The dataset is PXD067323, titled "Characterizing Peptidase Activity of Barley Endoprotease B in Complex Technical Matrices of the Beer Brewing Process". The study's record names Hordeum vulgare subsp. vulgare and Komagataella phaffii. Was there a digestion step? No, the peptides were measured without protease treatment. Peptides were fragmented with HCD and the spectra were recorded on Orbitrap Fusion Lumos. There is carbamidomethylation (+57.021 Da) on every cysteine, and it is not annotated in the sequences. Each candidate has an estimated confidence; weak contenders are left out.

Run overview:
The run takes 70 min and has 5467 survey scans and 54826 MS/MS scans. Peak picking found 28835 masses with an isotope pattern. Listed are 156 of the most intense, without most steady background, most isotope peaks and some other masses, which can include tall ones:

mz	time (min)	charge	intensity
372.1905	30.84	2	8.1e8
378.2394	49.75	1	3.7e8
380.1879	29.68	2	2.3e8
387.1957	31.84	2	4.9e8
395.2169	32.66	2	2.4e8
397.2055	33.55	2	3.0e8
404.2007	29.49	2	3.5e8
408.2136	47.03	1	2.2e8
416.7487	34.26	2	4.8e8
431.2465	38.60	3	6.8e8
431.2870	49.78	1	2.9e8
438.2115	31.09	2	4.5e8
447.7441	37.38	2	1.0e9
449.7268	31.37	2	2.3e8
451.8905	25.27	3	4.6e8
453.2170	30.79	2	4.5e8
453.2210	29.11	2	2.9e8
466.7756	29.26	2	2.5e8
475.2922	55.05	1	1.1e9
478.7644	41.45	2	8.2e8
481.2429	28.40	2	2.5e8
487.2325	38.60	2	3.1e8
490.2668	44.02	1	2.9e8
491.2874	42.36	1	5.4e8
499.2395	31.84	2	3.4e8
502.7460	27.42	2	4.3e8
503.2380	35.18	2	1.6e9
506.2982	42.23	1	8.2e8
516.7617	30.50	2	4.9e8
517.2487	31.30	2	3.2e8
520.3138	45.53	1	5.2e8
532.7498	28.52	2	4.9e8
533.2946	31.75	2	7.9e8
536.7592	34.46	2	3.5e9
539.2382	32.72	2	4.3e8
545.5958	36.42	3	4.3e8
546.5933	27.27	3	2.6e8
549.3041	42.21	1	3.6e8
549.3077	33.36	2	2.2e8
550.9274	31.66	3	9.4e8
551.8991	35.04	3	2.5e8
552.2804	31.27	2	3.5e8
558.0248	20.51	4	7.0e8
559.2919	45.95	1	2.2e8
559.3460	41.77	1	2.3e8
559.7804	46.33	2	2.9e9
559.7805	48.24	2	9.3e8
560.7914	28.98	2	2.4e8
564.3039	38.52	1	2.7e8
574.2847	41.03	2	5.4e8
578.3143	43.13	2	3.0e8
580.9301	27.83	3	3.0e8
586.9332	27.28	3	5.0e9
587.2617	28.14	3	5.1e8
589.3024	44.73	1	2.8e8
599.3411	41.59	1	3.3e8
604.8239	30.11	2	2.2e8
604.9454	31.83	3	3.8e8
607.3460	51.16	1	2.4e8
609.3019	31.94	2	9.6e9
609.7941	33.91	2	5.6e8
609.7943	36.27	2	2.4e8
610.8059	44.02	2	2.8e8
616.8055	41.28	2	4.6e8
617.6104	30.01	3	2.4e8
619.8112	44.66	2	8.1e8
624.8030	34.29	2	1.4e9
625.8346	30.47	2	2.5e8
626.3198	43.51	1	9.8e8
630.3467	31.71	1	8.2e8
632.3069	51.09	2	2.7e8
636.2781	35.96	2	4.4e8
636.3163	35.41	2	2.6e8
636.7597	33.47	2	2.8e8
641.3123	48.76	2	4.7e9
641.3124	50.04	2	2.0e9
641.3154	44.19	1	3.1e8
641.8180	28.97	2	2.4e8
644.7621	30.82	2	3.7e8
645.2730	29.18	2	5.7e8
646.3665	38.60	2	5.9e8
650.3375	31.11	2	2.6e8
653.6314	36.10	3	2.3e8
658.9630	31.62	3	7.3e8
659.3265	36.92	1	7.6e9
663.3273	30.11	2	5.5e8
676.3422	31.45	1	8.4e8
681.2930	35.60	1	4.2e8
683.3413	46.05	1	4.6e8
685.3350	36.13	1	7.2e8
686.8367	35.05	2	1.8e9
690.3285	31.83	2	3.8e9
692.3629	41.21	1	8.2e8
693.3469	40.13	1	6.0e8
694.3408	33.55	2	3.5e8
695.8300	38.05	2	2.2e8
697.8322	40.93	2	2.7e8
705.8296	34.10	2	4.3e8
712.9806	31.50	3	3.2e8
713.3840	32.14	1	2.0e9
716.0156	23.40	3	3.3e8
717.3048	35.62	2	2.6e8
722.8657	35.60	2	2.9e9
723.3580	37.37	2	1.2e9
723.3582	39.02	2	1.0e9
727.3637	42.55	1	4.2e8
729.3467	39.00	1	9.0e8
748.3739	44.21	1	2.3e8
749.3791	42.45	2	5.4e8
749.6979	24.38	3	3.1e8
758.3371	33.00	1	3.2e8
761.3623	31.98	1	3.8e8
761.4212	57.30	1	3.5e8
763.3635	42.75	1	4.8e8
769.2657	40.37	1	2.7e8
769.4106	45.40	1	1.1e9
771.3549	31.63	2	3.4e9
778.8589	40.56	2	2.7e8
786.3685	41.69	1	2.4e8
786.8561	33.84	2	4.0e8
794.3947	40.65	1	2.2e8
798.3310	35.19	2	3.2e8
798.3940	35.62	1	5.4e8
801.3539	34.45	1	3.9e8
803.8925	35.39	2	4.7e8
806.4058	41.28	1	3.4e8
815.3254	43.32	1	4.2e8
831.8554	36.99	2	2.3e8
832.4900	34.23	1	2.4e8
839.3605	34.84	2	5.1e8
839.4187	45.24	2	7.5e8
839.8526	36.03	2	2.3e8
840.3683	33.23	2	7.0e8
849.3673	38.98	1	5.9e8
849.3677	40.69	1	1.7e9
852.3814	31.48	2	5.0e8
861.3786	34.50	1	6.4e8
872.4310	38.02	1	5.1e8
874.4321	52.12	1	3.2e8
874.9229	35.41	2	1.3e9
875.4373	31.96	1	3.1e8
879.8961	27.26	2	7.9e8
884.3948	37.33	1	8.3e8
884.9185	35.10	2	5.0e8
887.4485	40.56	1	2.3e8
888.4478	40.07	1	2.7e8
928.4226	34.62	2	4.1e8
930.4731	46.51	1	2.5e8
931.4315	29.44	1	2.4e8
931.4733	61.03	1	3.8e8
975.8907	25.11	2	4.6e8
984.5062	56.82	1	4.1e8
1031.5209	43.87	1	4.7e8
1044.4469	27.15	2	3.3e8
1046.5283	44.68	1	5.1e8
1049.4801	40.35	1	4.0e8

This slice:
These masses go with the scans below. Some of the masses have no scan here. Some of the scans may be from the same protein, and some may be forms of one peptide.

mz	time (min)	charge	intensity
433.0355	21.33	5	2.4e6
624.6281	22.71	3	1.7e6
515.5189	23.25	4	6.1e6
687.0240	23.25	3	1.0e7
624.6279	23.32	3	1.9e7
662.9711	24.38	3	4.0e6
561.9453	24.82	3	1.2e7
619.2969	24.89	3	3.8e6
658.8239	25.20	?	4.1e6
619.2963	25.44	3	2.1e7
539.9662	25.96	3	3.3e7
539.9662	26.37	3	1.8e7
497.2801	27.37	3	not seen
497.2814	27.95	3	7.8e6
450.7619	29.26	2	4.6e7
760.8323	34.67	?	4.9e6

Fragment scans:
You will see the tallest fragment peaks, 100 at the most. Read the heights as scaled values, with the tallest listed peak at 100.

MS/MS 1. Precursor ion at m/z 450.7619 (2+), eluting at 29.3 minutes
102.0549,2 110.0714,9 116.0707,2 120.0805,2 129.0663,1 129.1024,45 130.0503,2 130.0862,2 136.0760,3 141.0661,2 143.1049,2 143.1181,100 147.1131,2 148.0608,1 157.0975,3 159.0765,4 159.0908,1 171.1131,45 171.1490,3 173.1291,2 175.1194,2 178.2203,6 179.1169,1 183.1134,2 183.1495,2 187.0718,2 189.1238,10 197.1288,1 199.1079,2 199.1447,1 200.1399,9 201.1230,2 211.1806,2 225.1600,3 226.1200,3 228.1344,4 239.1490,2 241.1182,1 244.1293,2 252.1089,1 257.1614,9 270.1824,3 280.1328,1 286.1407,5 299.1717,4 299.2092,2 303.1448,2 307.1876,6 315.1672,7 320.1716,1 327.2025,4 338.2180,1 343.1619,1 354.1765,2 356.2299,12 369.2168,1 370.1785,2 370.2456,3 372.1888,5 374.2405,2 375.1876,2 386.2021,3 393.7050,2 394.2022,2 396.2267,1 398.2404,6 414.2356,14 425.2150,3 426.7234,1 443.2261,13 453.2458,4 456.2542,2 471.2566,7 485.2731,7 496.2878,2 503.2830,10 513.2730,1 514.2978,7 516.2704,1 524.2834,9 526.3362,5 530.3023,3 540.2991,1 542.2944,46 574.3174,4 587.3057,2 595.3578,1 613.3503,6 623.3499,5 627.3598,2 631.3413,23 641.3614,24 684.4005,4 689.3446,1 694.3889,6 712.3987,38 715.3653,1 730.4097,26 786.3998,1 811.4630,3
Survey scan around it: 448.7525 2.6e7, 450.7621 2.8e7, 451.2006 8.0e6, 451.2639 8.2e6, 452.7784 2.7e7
Marked peaks: y2 +VA (189.1238); y4 +DA (375.1876); y5 +K (503.2830); y6 +A (574.3174); y7 +G (631.3413); y8 +V (730.4097); b2 +AV (171.1131); b3 +V (270.1824); b4 +G (327.2025); b5 +A (398.2404); b6 +K (526.3362); b7 +D (641.3614); b8 +A (712.3987); b9 +V (811.4630); y5-18 (485.2731); b7-18 (623.3499); b8-18 (694.3889); a2 (143.1181); a4 (299.2092); a5 (370.2456); a8 (684.4005); int(GA) (129.0663); int(VG-28) (129.1024); int(VG) (157.0975); int(DA-28) (159.0765); int(VV-28) (171.1490); int(DA) (187.0718); int(VV) (199.1447); int(AK) (200.1399); int(VGA) (228.1344); int(KD) (244.1293); int(GAK) (257.1614); int(DAV) (286.1407); int(AKD) (315.1672); int(VGAK) (356.2299); int(GAKD) (372.1888); int(AKDA) (386.2021); int(KDAV) (414.2356)
Proposed sequence: AVVGAKDAVA
Confidence: 98%
From: Late embryogenesis abundant protein (LEA3, B5TWC9, Hordeum vulgare)

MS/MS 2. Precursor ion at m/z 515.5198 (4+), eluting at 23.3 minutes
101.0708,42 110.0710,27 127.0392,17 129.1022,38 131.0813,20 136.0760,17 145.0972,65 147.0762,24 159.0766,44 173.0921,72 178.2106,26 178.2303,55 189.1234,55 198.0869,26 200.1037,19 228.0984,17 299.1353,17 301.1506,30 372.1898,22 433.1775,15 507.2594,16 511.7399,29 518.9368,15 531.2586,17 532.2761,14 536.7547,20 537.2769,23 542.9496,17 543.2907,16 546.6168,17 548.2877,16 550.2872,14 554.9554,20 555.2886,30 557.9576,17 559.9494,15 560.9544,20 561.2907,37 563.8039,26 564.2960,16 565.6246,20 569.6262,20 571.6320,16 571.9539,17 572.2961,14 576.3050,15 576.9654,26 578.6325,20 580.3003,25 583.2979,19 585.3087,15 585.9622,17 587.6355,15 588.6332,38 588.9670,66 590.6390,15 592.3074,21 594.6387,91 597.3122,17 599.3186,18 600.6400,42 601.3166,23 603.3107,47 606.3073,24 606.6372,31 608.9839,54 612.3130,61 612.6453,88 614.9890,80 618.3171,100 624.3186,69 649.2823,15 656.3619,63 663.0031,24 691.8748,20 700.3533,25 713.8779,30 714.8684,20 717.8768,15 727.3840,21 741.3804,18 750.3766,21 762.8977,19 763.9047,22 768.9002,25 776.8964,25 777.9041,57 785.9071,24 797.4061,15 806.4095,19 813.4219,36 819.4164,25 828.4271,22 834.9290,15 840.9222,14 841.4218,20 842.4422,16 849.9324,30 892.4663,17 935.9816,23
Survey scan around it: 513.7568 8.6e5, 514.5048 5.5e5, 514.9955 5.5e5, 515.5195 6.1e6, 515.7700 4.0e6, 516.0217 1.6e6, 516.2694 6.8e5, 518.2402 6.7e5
Marked peaks: y2 +LG (189.1234); y11(2+) (531.2586); b2 +TA (173.0921); b3 +Q (301.1506); b4 +A (372.1898); b11(2+) (563.8039); b12(2+) +G (592.3074); b13(2+) +K (656.3619); b14(2+) +D (713.8779); b15(2+) +Q (777.9041); b15(3+) (518.9368); b16(2+) +T (828.4271); b17(3+) +G (571.6320); b18(3+) +S (600.6400); b19(2+) +A (935.9816); b19(3+) (624.3186); b11-17(2+) (555.2886); b15-18(2+) (768.9002); b16-18(2+) (819.4164); a2 (145.0972); imm Q (101.0708)
Proposed sequence: TAQAAKERAAQGKDQTGSALG
Confidence: 99%
From: Late embryogenesis abundant protein (LEA3, B5TWC9, Hordeum vulgare)

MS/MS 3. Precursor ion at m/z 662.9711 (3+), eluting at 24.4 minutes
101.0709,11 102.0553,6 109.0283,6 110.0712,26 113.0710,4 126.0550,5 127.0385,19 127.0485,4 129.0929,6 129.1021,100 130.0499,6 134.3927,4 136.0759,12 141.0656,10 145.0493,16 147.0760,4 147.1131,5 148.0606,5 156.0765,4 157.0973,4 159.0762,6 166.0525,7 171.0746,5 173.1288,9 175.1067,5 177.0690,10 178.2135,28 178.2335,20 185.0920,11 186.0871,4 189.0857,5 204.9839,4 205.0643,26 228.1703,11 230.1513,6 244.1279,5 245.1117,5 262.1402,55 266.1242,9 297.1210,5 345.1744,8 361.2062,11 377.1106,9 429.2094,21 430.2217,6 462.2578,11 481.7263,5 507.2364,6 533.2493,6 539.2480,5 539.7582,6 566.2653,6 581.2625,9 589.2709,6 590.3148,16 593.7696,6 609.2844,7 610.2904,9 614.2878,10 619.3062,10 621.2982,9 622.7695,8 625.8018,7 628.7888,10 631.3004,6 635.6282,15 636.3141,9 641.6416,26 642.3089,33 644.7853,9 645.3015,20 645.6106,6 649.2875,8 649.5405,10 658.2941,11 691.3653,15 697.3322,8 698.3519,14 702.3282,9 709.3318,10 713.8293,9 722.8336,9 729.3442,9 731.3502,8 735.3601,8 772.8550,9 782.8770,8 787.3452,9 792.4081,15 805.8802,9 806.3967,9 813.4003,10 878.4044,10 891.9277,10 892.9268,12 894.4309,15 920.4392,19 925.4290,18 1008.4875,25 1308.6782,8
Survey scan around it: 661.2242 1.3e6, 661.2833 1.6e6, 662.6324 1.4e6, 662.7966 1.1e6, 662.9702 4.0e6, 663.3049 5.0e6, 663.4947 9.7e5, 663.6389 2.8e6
Marked peaks: y2 +KD (262.1402); y3 +V (361.2062); y4 +T (462.2578); y6 +GA (590.3148); y7 +T (691.3653); y8 +T (792.4081); y10 +DT (1008.4875); y12(2+) +TK (619.3062); y13 +A (1308.6782); y14(2+) +S (698.3519); y18(2+) (891.9277); y19(2+) +G (920.4392); b2 +M[Oxidation]G (205.0643); b4 +GD (377.1106); y2-18 (244.1279); y2-17 (245.1117); b2-64 (141.0656); a2 (177.0690); prec-64(3+) (641.6416); int(TKD) (345.1744)
Proposed sequence: M[Oxidation]GGDNTSATKDTTTGATVKD
Confidence: 99%
From: Late embryogenesis abundant protein (LEA3, B5TWC9, Hordeum vulgare)

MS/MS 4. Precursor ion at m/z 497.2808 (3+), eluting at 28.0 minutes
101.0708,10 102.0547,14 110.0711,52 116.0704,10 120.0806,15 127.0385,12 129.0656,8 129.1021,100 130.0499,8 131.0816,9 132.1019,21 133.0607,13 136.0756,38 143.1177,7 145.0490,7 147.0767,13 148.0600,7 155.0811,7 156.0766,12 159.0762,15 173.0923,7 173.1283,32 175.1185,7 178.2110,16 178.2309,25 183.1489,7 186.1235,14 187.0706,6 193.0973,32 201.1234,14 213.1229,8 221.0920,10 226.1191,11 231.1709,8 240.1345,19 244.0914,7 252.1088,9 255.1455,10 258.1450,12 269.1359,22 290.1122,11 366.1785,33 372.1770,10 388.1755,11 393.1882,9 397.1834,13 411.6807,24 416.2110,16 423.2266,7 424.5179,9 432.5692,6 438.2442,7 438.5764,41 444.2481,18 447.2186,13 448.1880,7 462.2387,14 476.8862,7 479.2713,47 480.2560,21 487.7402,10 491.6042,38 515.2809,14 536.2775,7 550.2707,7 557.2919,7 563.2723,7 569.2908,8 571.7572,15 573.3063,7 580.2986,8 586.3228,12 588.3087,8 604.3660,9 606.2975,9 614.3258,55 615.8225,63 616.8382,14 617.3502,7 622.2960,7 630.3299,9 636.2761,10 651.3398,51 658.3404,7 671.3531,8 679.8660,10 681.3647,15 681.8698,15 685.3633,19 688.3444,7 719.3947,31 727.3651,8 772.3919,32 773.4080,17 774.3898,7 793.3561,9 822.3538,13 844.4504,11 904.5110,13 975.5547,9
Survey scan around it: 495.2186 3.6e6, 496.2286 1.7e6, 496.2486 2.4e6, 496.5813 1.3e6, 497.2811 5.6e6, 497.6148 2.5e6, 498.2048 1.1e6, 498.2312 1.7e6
Marked peaks: y1 +L (132.1019); y2 +V (231.1709); y6 (604.3660); y7 +D (719.3947); y9 +GK (904.5110); y10 +A (975.5547); y13(2+) +SAV (616.8382); y14(2+) +E (681.3647); b2 +KE (258.1450); b3(2+) +S (173.0923); b4 +A (416.2110); b5 +V (515.2809); b6 +A (586.3228); b13(2+) (630.3299); b14(2+) +V (679.8660); y9-17(2+) (444.2481); y10-18(2+) (479.2713); b2-18 (240.1345); b6-17 (569.2908); b14-17(2+) (671.3531); prec-17(3+) (491.6042); imm E (102.0547); y14(2+) M+1 (681.8698)
Proposed sequence: KESAVAGKDKTGSVL
Confidence: 99%
From: Late embryogenesis abundant protein (LEA3, B5TWC9, Hordeum vulgare)

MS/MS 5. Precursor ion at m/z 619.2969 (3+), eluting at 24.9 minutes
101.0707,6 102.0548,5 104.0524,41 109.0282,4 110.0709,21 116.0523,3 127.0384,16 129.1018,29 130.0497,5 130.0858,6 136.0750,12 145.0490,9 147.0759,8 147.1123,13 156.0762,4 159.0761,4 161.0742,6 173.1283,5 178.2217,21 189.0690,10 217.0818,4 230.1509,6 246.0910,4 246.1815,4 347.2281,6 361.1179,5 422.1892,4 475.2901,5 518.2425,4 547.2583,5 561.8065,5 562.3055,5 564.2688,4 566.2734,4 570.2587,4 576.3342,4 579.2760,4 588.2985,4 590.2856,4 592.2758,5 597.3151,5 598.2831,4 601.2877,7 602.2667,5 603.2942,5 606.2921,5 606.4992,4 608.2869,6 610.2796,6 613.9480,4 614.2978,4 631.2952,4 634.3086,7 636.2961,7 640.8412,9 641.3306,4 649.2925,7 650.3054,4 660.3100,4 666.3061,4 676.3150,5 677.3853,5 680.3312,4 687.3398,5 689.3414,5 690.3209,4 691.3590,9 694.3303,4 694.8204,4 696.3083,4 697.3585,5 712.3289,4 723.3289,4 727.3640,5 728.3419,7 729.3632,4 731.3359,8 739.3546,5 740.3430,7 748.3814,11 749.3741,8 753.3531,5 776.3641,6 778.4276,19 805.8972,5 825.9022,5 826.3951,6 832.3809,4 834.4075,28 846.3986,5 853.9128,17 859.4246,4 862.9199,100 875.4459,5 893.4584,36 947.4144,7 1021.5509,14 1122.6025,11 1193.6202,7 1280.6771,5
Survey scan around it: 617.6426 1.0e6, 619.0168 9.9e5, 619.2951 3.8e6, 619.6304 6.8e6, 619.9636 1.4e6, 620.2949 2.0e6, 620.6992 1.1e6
Marked peaks: y1 +K (147.1123); y2 +V (246.1815); y3 +T (347.2281); y5 +GA (475.2901); y6 +T (576.3342); y7 +T (677.3853); y8 +T (778.4276); y9 +D (893.4584); y10 +K (1021.5509); y11 +T (1122.6025); y11(2+) (561.8065); y12 +A (1193.6202); y12(2+) (597.3151); y13 +S (1280.6771); y13(2+) (640.8412); y14(2+) +T (691.3590); y15(2+) +N (748.3814); y16(2+) +D (805.8972); y17(2+) +G (834.4075); y18(2+) +G (862.9199); b2 +MG (189.0690); b3 +G (246.0910); b4 +D (361.1179); y1-18 (129.1018); y1-17 (130.0858); y9-18 (875.4459); y17-17(2+) (825.9022); y18-18(2+) (853.9128); a2 (161.0742); int(SA) (159.0761); int(DT) (217.0818); int(TK) (230.1509); imm M (104.0524); y11(2+) M+1 (562.3055)
Proposed sequence: MGGDNTSATKDTTTGATVK
Confidence: 99%
From: Late embryogenesis abundant protein (LEA3, B5TWC9, Hordeum vulgare)

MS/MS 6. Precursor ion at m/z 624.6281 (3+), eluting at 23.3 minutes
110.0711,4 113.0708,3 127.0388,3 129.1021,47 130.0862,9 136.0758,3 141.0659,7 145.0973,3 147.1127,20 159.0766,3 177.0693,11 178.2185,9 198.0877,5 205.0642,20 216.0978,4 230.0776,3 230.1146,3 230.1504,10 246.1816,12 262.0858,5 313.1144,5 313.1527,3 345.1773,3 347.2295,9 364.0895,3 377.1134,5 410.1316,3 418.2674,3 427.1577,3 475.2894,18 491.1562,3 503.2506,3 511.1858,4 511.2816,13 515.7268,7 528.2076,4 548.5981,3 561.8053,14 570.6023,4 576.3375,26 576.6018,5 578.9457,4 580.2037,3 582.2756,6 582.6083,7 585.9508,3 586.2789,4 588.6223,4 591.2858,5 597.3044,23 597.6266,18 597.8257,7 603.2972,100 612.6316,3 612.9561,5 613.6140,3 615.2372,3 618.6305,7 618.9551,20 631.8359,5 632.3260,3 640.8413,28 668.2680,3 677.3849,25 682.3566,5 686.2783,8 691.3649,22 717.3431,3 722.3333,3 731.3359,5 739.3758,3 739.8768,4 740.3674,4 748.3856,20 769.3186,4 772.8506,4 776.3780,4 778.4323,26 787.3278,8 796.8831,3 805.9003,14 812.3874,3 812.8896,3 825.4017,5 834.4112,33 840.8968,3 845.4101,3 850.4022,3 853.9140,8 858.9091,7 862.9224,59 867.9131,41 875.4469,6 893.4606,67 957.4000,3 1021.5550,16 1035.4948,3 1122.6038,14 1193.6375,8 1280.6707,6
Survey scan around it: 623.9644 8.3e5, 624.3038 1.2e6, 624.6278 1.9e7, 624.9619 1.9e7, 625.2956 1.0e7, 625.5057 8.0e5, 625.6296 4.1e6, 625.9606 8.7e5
Against scan 5, this peptide measures about 15.99 Da heavier. Recurring here: scan 5's y12, y13, y13(2+), y14(2+), y15(2+), y16(2+), y17(2+) and y18(2+). Shifted by that mass: scan 5's b2 to 205.0642, b3 to 262.0858, b4 to 377.1134.
Marked peaks: y1 +K (147.1127); y2 +V (246.1816); y3 +T (347.2295); y4 +A (418.2674); y5 +G (475.2894); y6 +T (576.3375); y7 +T (677.3849); y8 +T (778.4323); y9 +D (893.4606); y10 +K (1021.5550); y10(2+) (511.2816); y11 +T (1122.6038); y11(2+) (561.8053); y12 +A (1193.6375); y13 +S (1280.6707); y13(2+) (640.8413); y14(2+) +T (691.3649); y15(2+) +N (748.3856); y16(2+) +D (805.9003); y17(2+) +G (834.4112); y18(2+) +G (862.9224); b2 +M[Oxidation]G (205.0642); b3 +G (262.0858); b4 +D (377.1134); b5 +N (491.1562); y1-18 (129.1021); y1-17 (130.0862); y9-18 (875.4469); y13-18(2+) (631.8359); y13-17(2+) (632.3260); y14-18(2+) (682.3566); y15-18(2+) (739.3758); y15-17(2+) (739.8768); y17-18(2+) (825.4017); y18-18(2+) (853.9140); b2-64 (141.0659); b3-64 (198.0877); b4-64 (313.1144); b5-64 (427.1577); b6-64 (528.2076); b7-64 (615.2372); b8-64 (686.2783); b9-64 (787.3278); a2 (177.0693); prec-64(3+) (603.2972); prec-18(3+) (618.6305); prec-17(3+) (618.9551); int(SA) (159.0766); int(NT) (216.0978); int(DN) (230.0776); int(TGA) (230.1146); int(TK) (230.1504); int(TKD) (345.1773)
Proposed sequence: M[Oxidation]GGDNTSATKDTTTGATVK
Confidence: 99%
From: Late embryogenesis abundant protein (LEA3, B5TWC9, Hordeum vulgare)

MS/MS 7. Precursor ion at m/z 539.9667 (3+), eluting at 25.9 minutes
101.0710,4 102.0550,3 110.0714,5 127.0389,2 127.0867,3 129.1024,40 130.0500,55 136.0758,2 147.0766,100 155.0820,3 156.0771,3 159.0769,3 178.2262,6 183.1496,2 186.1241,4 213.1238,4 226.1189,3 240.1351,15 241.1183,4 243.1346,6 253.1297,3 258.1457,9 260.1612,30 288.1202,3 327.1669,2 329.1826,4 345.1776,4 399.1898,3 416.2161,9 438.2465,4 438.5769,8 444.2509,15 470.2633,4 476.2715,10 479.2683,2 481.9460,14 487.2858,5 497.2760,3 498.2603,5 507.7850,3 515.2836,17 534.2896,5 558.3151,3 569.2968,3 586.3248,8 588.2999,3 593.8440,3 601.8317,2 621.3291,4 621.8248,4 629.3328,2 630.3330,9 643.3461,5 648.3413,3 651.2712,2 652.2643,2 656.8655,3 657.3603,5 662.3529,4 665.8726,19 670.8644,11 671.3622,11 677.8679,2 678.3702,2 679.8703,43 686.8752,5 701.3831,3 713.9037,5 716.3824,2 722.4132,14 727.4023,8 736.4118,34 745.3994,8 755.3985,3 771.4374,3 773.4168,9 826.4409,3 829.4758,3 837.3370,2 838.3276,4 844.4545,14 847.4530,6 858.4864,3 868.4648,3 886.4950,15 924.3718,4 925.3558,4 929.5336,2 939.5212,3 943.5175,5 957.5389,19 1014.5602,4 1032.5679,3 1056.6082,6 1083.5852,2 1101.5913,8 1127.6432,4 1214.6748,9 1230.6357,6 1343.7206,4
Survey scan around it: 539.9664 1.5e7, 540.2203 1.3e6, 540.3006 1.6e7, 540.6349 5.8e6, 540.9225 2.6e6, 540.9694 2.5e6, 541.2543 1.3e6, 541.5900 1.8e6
Against scan 4, this peptide measures about 128.06 Da heavier. Shared peaks include scan 4's b2, b4, b5, b6, b13(2+) and b14(2+). Moved by the same mass, divided by the ion's charge: that scan's y1 to 260.1612 (y2 here), y7 to 847.4530 (y8 here), y9 to 1032.5679 (y10 here), y14(2+) to 745.3994 (y15(2+) here).
Marked peaks: y1 +Q (147.0766); y2 +L (260.1612); y8 (847.4530); y10 +GK (1032.5679); y15(2+) (745.3994); b2 +KE (258.1457); b3 +S (345.1776); b4 +A (416.2161); b5 +V (515.2836); b6 +A (586.3248); b7 +G (643.3461); b8 +K (771.4374); b10 +DK (1014.5602); b10(2+) (507.7850); b13(2+) +TGS (630.3330); b14(2+) +V (679.8703); b15(2+) +L (736.4118); y1-17 (130.0500); y2-17 (243.1346); y9-18 (957.5389); y9-18(2+) (479.2683); y14-17 (1343.7206); b2-18 (240.1351); b2-17 (241.1183); b3-18 (327.1669); b4-17 (399.1898); b5-18 (497.2760); b5-17 (498.2603); b6-17 (569.2968); b13-18(2+) (621.3291); b13-17(2+) (621.8248); b14-18(2+) (670.8644); b14-17(2+) (671.3622); b15-18(2+) (727.4023); a5 (487.2858); prec-17(3+) (534.2896); int(SA) (159.0769); int(GK) (186.1241); int(ESA) (288.1202); int(SAVA) (329.1826); imm Q (101.0710); imm E (102.0550)
Proposed sequence: KESAVAGKDKTGSVLQ
Confidence: 99%
From: Late embryogenesis abundant protein (LEA3, B5TWC9, Hordeum vulgare)

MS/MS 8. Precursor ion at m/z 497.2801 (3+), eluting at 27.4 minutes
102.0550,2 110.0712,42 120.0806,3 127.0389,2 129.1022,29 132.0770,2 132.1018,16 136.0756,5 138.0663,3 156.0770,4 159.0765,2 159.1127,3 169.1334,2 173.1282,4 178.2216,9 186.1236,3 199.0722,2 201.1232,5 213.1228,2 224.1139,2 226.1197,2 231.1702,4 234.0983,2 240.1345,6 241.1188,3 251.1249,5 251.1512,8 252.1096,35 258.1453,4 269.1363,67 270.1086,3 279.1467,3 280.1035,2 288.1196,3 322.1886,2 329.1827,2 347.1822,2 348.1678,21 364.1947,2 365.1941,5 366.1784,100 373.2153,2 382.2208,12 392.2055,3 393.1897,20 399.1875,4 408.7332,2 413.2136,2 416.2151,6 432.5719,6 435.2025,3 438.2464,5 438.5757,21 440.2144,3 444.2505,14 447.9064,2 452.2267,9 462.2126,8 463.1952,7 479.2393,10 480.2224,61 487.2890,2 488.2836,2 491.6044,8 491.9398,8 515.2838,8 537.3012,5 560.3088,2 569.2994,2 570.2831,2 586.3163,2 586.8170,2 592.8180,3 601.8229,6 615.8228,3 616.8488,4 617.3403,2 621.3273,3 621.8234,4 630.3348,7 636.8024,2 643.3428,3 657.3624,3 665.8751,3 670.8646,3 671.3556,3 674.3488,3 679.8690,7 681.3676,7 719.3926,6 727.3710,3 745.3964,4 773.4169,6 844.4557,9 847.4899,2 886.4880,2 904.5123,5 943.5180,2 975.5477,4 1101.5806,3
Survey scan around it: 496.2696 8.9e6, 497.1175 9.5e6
Same precursor as scan 4. Recurring here: scan 4's b14(2+), y1, y2, y7, y9, y10, y13(2+) and y14(2+).
Marked peaks: y1 +L (132.1018); y2 +V (231.1702); y7 (719.3926); y8 +K (847.4899); y9 +G (904.5123); y10 +A (975.5477); y13(2+) +SAV (616.8488); y14(2+) +E (681.3676); b2 +KE (258.1453); b4 +SA (416.2151); b5 +V (515.2838); b6 +A (586.3163); b7 +G (643.3428); b12(2+) (586.8170); b13(2+) +S (630.3348); b14(2+) +V (679.8690); y9-17(2+) (444.2505); b2-18 (240.1345); b2-17 (241.1188); b4-17 (399.1875); b6-17 (569.2994); b13-18(2+) (621.3273); b13-17(2+) (621.8234); b14-18(2+) (670.8646); b14-17(2+) (671.3556); a5 (487.2890); prec-17(3+) (491.6044); imm E (102.0550); prec-17(3+) M+1 (491.9398)
Proposed sequence: KESAVAGKDKTGSVL
Confidence: 99%
From: Late embryogenesis abundant protein (LEA3, B5TWC9, Hordeum vulgare)

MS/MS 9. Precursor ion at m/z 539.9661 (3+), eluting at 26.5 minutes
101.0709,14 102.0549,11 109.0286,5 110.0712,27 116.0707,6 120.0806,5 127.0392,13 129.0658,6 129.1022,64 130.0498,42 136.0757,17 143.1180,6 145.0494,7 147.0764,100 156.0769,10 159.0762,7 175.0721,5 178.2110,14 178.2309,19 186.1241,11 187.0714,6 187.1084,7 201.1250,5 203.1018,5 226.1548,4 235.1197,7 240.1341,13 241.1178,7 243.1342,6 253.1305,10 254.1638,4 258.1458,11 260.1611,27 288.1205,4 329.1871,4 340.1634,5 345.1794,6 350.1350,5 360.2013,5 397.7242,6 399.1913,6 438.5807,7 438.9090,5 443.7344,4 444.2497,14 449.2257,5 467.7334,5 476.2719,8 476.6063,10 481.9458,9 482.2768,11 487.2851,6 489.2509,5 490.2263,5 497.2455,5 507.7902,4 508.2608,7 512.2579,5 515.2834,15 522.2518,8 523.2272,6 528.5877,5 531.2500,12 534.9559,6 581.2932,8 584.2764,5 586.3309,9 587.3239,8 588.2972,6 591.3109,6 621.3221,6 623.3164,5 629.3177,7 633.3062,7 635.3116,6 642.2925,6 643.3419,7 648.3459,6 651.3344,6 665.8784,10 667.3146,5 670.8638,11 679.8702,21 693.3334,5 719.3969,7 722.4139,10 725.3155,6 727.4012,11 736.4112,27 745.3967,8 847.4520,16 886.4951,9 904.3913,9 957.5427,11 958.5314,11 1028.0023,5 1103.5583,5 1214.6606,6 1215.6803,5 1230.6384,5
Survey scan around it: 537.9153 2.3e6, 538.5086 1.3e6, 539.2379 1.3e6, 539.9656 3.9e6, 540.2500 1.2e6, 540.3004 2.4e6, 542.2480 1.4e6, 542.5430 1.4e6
The same precursor as scan 7. Recurring here: scan 7's b7, b10(2+), b14(2+), b15(2+), y1, y2, y8 and y15(2+).
Marked peaks: y1 +Q (147.0764); y2 +L (260.1611); y8 (847.4520); y15(2+) (745.3967); b2 +KE (258.1458); b3 +S (345.1794); b5 +AV (515.2834); b7 +AG (643.3419); b9(2+) +KD (443.7344); b10(2+) +K (507.7902); b14(2+) (679.8702); b15(2+) +L (736.4112); y1-18 (129.0658); y1-17 (130.0498); y2-17 (243.1342); y9-18 (957.5427); y9-17 (958.5314); b2-18 (240.1341); b2-17 (241.1178); b4-17 (399.1913); b13-18(2+) (621.3221); b14-18(2+) (670.8638); b15-18(2+) (727.4012); a5 (487.2851); int(ESA) (288.1205); imm Q (101.0709); imm E (102.0549)
Proposed sequence: KESAVAGKDKTGSVLQ
Confidence: 99%
From: Late embryogenesis abundant protein (LEA3, B5TWC9, Hordeum vulgare)

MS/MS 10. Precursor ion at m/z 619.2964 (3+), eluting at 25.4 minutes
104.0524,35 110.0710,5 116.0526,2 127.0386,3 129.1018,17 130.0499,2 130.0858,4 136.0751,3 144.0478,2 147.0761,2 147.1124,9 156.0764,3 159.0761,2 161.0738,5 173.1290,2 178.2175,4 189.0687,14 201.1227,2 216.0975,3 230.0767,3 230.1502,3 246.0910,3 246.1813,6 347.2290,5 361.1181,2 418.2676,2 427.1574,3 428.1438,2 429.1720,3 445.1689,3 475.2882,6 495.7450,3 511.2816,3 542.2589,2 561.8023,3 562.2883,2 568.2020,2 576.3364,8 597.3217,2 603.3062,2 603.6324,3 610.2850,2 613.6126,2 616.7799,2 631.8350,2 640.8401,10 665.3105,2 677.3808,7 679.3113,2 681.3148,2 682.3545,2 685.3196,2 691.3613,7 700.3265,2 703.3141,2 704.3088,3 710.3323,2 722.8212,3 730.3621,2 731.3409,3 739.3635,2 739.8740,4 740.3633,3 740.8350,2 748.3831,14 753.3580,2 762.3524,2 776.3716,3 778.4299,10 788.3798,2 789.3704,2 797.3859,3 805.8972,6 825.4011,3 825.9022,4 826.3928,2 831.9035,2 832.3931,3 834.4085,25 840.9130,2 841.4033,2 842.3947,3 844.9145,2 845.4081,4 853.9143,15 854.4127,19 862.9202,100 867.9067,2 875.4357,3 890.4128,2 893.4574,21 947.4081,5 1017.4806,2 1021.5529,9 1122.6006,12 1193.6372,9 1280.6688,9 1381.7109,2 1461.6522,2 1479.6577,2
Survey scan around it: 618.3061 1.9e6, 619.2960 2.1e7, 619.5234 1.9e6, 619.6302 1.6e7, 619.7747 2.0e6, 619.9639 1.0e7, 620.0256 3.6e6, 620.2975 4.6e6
The same precursor as scan 5. Recurring here: scan 5's y12(2+), y13, y13(2+), y14(2+), y15(2+), y16(2+), y17(2+) and y18(2+).
Marked peaks: y1 +K (147.1124); y2 +V (246.1813); y3 +T (347.2290); y4 +A (418.2676); y5 +G (475.2882); y6 +T (576.3364); y7 +T (677.3808); y8 +T (778.4299); y9 +D (893.4574); y10 +K (1021.5529); y10(2+) (511.2816); y11 +T (1122.6006); y11(2+) (561.8023); y12 +A (1193.6372); y12(2+) (597.3217); y13 +S (1280.6688); y13(2+) (640.8401); y14 +T (1381.7109); y14(2+) (691.3613); y15(2+) +N (748.3831); y16(2+) +D (805.8972); y17(2+) +G (834.4085); y18(2+) +G (862.9202); b2 +MG (189.0687); b3 +G (246.0910); b4 +D (361.1181); y1-18 (129.1018); y1-17 (130.0858); y4-17(2+) (201.1227); y13-18(2+) (631.8350); y14-18(2+) (682.3545); y15-17(2+) (739.8740); y16-17(2+) (797.3859); y17-18(2+) (825.4011); y17-17(2+) (825.9022); y18-18(2+) (853.9143); y18-17(2+) (854.4127); a2 (161.0738); int(SA) (159.0761); int(NT) (216.0975); int(DN) (230.0767); int(TK) (230.1502); imm M (104.0524)
Proposed sequence: MGGDNTSATKDTTTGATVK
Confidence: 99%
From: Late embryogenesis abundant protein (LEA3, B5TWC9, Hordeum vulgare)

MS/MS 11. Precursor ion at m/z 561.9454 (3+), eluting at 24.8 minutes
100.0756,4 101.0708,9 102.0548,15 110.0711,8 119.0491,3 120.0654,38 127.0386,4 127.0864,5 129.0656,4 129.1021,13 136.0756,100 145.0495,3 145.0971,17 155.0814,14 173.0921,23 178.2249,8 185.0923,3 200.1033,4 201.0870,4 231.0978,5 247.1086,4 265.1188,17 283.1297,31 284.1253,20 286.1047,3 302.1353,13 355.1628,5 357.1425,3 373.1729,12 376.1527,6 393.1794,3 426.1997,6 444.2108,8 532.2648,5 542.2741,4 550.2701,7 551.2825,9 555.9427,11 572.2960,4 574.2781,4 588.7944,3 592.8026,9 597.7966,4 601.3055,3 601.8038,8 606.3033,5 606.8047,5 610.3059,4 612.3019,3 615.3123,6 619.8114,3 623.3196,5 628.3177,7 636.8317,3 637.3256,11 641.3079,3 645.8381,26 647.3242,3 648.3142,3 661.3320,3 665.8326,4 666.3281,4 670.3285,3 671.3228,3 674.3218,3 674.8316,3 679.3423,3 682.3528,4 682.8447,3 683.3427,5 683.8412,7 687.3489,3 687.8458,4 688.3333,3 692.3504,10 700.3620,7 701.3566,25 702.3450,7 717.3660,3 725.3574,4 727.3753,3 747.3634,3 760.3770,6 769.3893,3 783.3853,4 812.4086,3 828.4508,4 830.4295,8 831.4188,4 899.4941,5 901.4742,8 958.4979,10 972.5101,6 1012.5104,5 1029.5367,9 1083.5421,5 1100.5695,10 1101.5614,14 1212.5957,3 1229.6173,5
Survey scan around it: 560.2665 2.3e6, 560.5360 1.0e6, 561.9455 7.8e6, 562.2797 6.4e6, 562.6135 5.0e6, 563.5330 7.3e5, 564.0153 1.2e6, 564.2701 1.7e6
Marked peaks: y1 +T (120.0654); y2 +Y (283.1297); b2 +AT (173.0921); b3 +E (302.1353); b4 +A (373.1729); b5 +A (444.2108); b6 +K (572.2960); b7 +Q (700.3620); b8 +K (828.4508); b9 +A (899.4941); b11 +SD (1101.5614); b11(2+) (551.2825); b12(2+) +T (601.8038); b13(2+) +A (637.3256); b14(2+) +Q (701.3566); y1-18 (102.0548); y2-18 (265.1188); y3-18 (393.1794); y11-17(2+) (612.3019); y12-18(2+) (647.3242); y13-18(2+) (682.8447); y14-18(2+) (747.3634); b2-18 (155.0814); b3-18 (284.1253); b4-18 (355.1628); b5-18 (426.1997); b7-18 (682.3528); b7-17 (683.3427); b11-18 (1083.5421); b11-18(2+) (542.2741); b12-18(2+) (592.8026); b13-18(2+) (628.3177); b14-18(2+) (692.3504); a2 (145.0971); prec-18(3+) (555.9427); int(AQ) (200.1033); int(EA) (201.0870); int(TE) (231.0978); imm Q (101.0708); imm Y (136.0756)
Proposed sequence: ATEAAKQKASDTAQYT
Confidence: 99%
From: Late embryogenesis abundant protein (LEA3, B5TWC9, Hordeum vulgare)

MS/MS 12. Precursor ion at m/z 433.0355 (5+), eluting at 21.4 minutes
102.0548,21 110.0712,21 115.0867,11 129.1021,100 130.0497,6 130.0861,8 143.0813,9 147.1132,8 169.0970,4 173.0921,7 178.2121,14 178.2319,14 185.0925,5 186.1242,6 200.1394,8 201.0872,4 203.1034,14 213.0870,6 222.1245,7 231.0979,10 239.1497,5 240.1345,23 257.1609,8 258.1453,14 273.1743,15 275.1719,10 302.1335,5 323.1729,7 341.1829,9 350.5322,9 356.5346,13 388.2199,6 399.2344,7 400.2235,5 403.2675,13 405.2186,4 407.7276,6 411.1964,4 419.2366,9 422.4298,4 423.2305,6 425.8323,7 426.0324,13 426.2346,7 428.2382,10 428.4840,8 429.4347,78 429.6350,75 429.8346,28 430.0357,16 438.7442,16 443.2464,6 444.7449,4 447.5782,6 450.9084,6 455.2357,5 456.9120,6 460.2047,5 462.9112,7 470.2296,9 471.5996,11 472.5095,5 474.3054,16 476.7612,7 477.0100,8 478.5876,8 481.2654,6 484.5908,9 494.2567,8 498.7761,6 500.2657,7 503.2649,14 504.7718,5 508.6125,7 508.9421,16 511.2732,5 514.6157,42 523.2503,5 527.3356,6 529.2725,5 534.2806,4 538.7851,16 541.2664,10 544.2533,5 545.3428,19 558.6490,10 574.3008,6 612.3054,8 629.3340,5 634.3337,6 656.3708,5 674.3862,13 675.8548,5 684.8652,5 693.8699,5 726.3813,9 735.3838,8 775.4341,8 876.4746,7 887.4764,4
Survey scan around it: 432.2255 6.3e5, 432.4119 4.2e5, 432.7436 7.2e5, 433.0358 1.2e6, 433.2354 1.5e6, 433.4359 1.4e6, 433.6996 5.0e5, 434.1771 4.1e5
Marked peaks: y1 +K (147.1132); y2 +Q (275.1719); y3 +K (403.2675); y4 +A (474.3054); y5 +A (545.3428); y5(2+) (273.1743); y6 +E (674.3862); y7 +T (775.4341); y7(2+) (388.2199); y8 +T (876.4746); y8(2+) (438.7442); y9(2+) +E (503.2649); y10(2+) +A (538.7851); y11(2+) +A (574.3008); y16(3+) (558.6490); b2 +EK (258.1453); b13(2+) (693.8699); b13(3+) (462.9112); y1-18 (129.1021); y1-17 (130.0861); y2-18 (257.1609); y6-18 (656.3708); y9-18(2+) (494.2567); b2-18 (240.1345); b3-18 (341.1829); b4-18 (470.2296); b5-18 (541.2664); b6-18 (612.3054); b9-18(2+) (498.7761); b12-18(2+) (634.3337); b13-18(2+) (684.8652); b14-18(2+) (735.3838); a1 (102.0548); prec-18(5+) (429.4347); prec-17(5+) (429.6350); int(AA-28) (115.0867); int(AA) (143.0813); int(EA-28) (173.0921); int(TT-18) (185.0925); int(AK) (200.1394); int(EA) (201.0872); int(TT) (203.1034); int(TE-18) (213.0870); int(TE) (231.0979); int(TEA) (302.1335); int(AAKQ) (399.2344); int(EAAK) (400.2235); prec-17(5+) M+1 (429.8346); prec-17(5+) M+2 (430.0357)
Proposed sequence: EKTEAAKQKAAETTEAAKQK
Confidence: 99%
From: Late embryogenesis abundant protein (LEA3, B5TWC9, Hordeum vulgare)

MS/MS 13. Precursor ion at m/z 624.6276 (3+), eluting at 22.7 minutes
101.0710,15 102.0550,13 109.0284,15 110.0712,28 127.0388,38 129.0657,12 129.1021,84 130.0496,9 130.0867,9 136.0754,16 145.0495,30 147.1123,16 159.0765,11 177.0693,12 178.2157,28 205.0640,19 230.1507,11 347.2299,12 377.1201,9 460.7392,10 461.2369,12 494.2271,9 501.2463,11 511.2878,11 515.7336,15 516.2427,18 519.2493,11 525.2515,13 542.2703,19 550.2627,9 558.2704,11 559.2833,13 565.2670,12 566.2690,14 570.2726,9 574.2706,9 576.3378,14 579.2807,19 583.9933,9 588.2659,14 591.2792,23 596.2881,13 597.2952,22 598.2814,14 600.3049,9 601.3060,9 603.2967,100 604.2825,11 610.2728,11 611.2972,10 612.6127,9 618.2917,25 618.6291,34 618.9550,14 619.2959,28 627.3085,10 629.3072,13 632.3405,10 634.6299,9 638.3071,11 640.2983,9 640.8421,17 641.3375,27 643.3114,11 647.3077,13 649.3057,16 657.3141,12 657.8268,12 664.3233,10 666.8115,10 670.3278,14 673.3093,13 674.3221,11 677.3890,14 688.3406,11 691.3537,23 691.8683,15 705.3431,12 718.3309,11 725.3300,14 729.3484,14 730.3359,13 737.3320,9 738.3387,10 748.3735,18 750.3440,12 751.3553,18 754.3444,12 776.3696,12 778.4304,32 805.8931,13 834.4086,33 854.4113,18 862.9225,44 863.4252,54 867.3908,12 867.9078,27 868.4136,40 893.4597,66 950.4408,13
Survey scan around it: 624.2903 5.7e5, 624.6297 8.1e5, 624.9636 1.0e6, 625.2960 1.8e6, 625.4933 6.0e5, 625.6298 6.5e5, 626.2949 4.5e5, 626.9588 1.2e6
Same precursor as scan 6. The peaks in common include scan 6's y9, y10(2+), y13(2+), y14(2+), y15(2+), y16(2+), y17(2+) and y18(2+).
Marked peaks: y1 +K (147.1123); y3 +TV (347.2299); y6 +TGA (576.3378); y7 +T (677.3890); y8 +T (778.4304); y9 +D (893.4597); y10(2+) +K (511.2878); y13(2+) +SAT (640.8421); y14(2+) +T (691.3537); y15(2+) +N (748.3735); y16(2+) +D (805.8931); y17(2+) +G (834.4086); y18(2+) +G (862.9225); b2 +M[Oxidation]G (205.0640); b4 +GD (377.1201); y1-18 (129.1021); y1-17 (130.0867); y18-17(2+) (854.4113); a2 (177.0693); prec-64(3+) (603.2967); prec-18(3+) (618.6291); prec-17(3+) (618.9550); y18(2+) M+1 (863.4252)
Proposed sequence: M[Oxidation]GGDNTSATKDTTTGATVK
Confidence: 99%
From: Late embryogenesis abundant protein (LEA3, B5TWC9, Hordeum vulgare)

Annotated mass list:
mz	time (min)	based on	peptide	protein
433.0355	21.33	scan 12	EKTEAAKQKAAETTEAAKQK	LEA3
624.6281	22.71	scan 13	M[Oxidation]GGDNTSATKDTTTGATVK	LEA3
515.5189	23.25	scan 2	TAQAAKERAAQGKDQTGSALG	LEA3
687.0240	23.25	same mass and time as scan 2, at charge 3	TAQAAKERAAQGKDQTGSALG	LEA3
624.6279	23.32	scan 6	M[Oxidation]GGDNTSATKDTTTGATVK	LEA3
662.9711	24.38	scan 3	M[Oxidation]GGDNTSATKDTTTGATVKD	LEA3
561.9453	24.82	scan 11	ATEAAKQKASDTAQYT	LEA3
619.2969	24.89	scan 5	MGGDNTSATKDTTTGATVK	LEA3
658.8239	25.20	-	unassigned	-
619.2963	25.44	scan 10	MGGDNTSATKDTTTGATVK	LEA3
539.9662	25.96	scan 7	KESAVAGKDKTGSVLQ	LEA3
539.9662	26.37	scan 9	KESAVAGKDKTGSVLQ	LEA3
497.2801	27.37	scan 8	KESAVAGKDKTGSVL	LEA3
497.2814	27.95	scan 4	KESAVAGKDKTGSVL	LEA3
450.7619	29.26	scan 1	AVVGAKDAVA	LEA3
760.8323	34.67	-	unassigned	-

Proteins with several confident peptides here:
- Scans 1, 2, 3, 4, 5, 6, 7, 8, 9, 10, 11, 12 and 13: 8 peptides of Late embryogenesis abundant protein (LEA3, B5TWC9, Hordeum vulgare). These scans cover residues 88-128, 132-163, 172-181 and 186-205 of its 214 residues.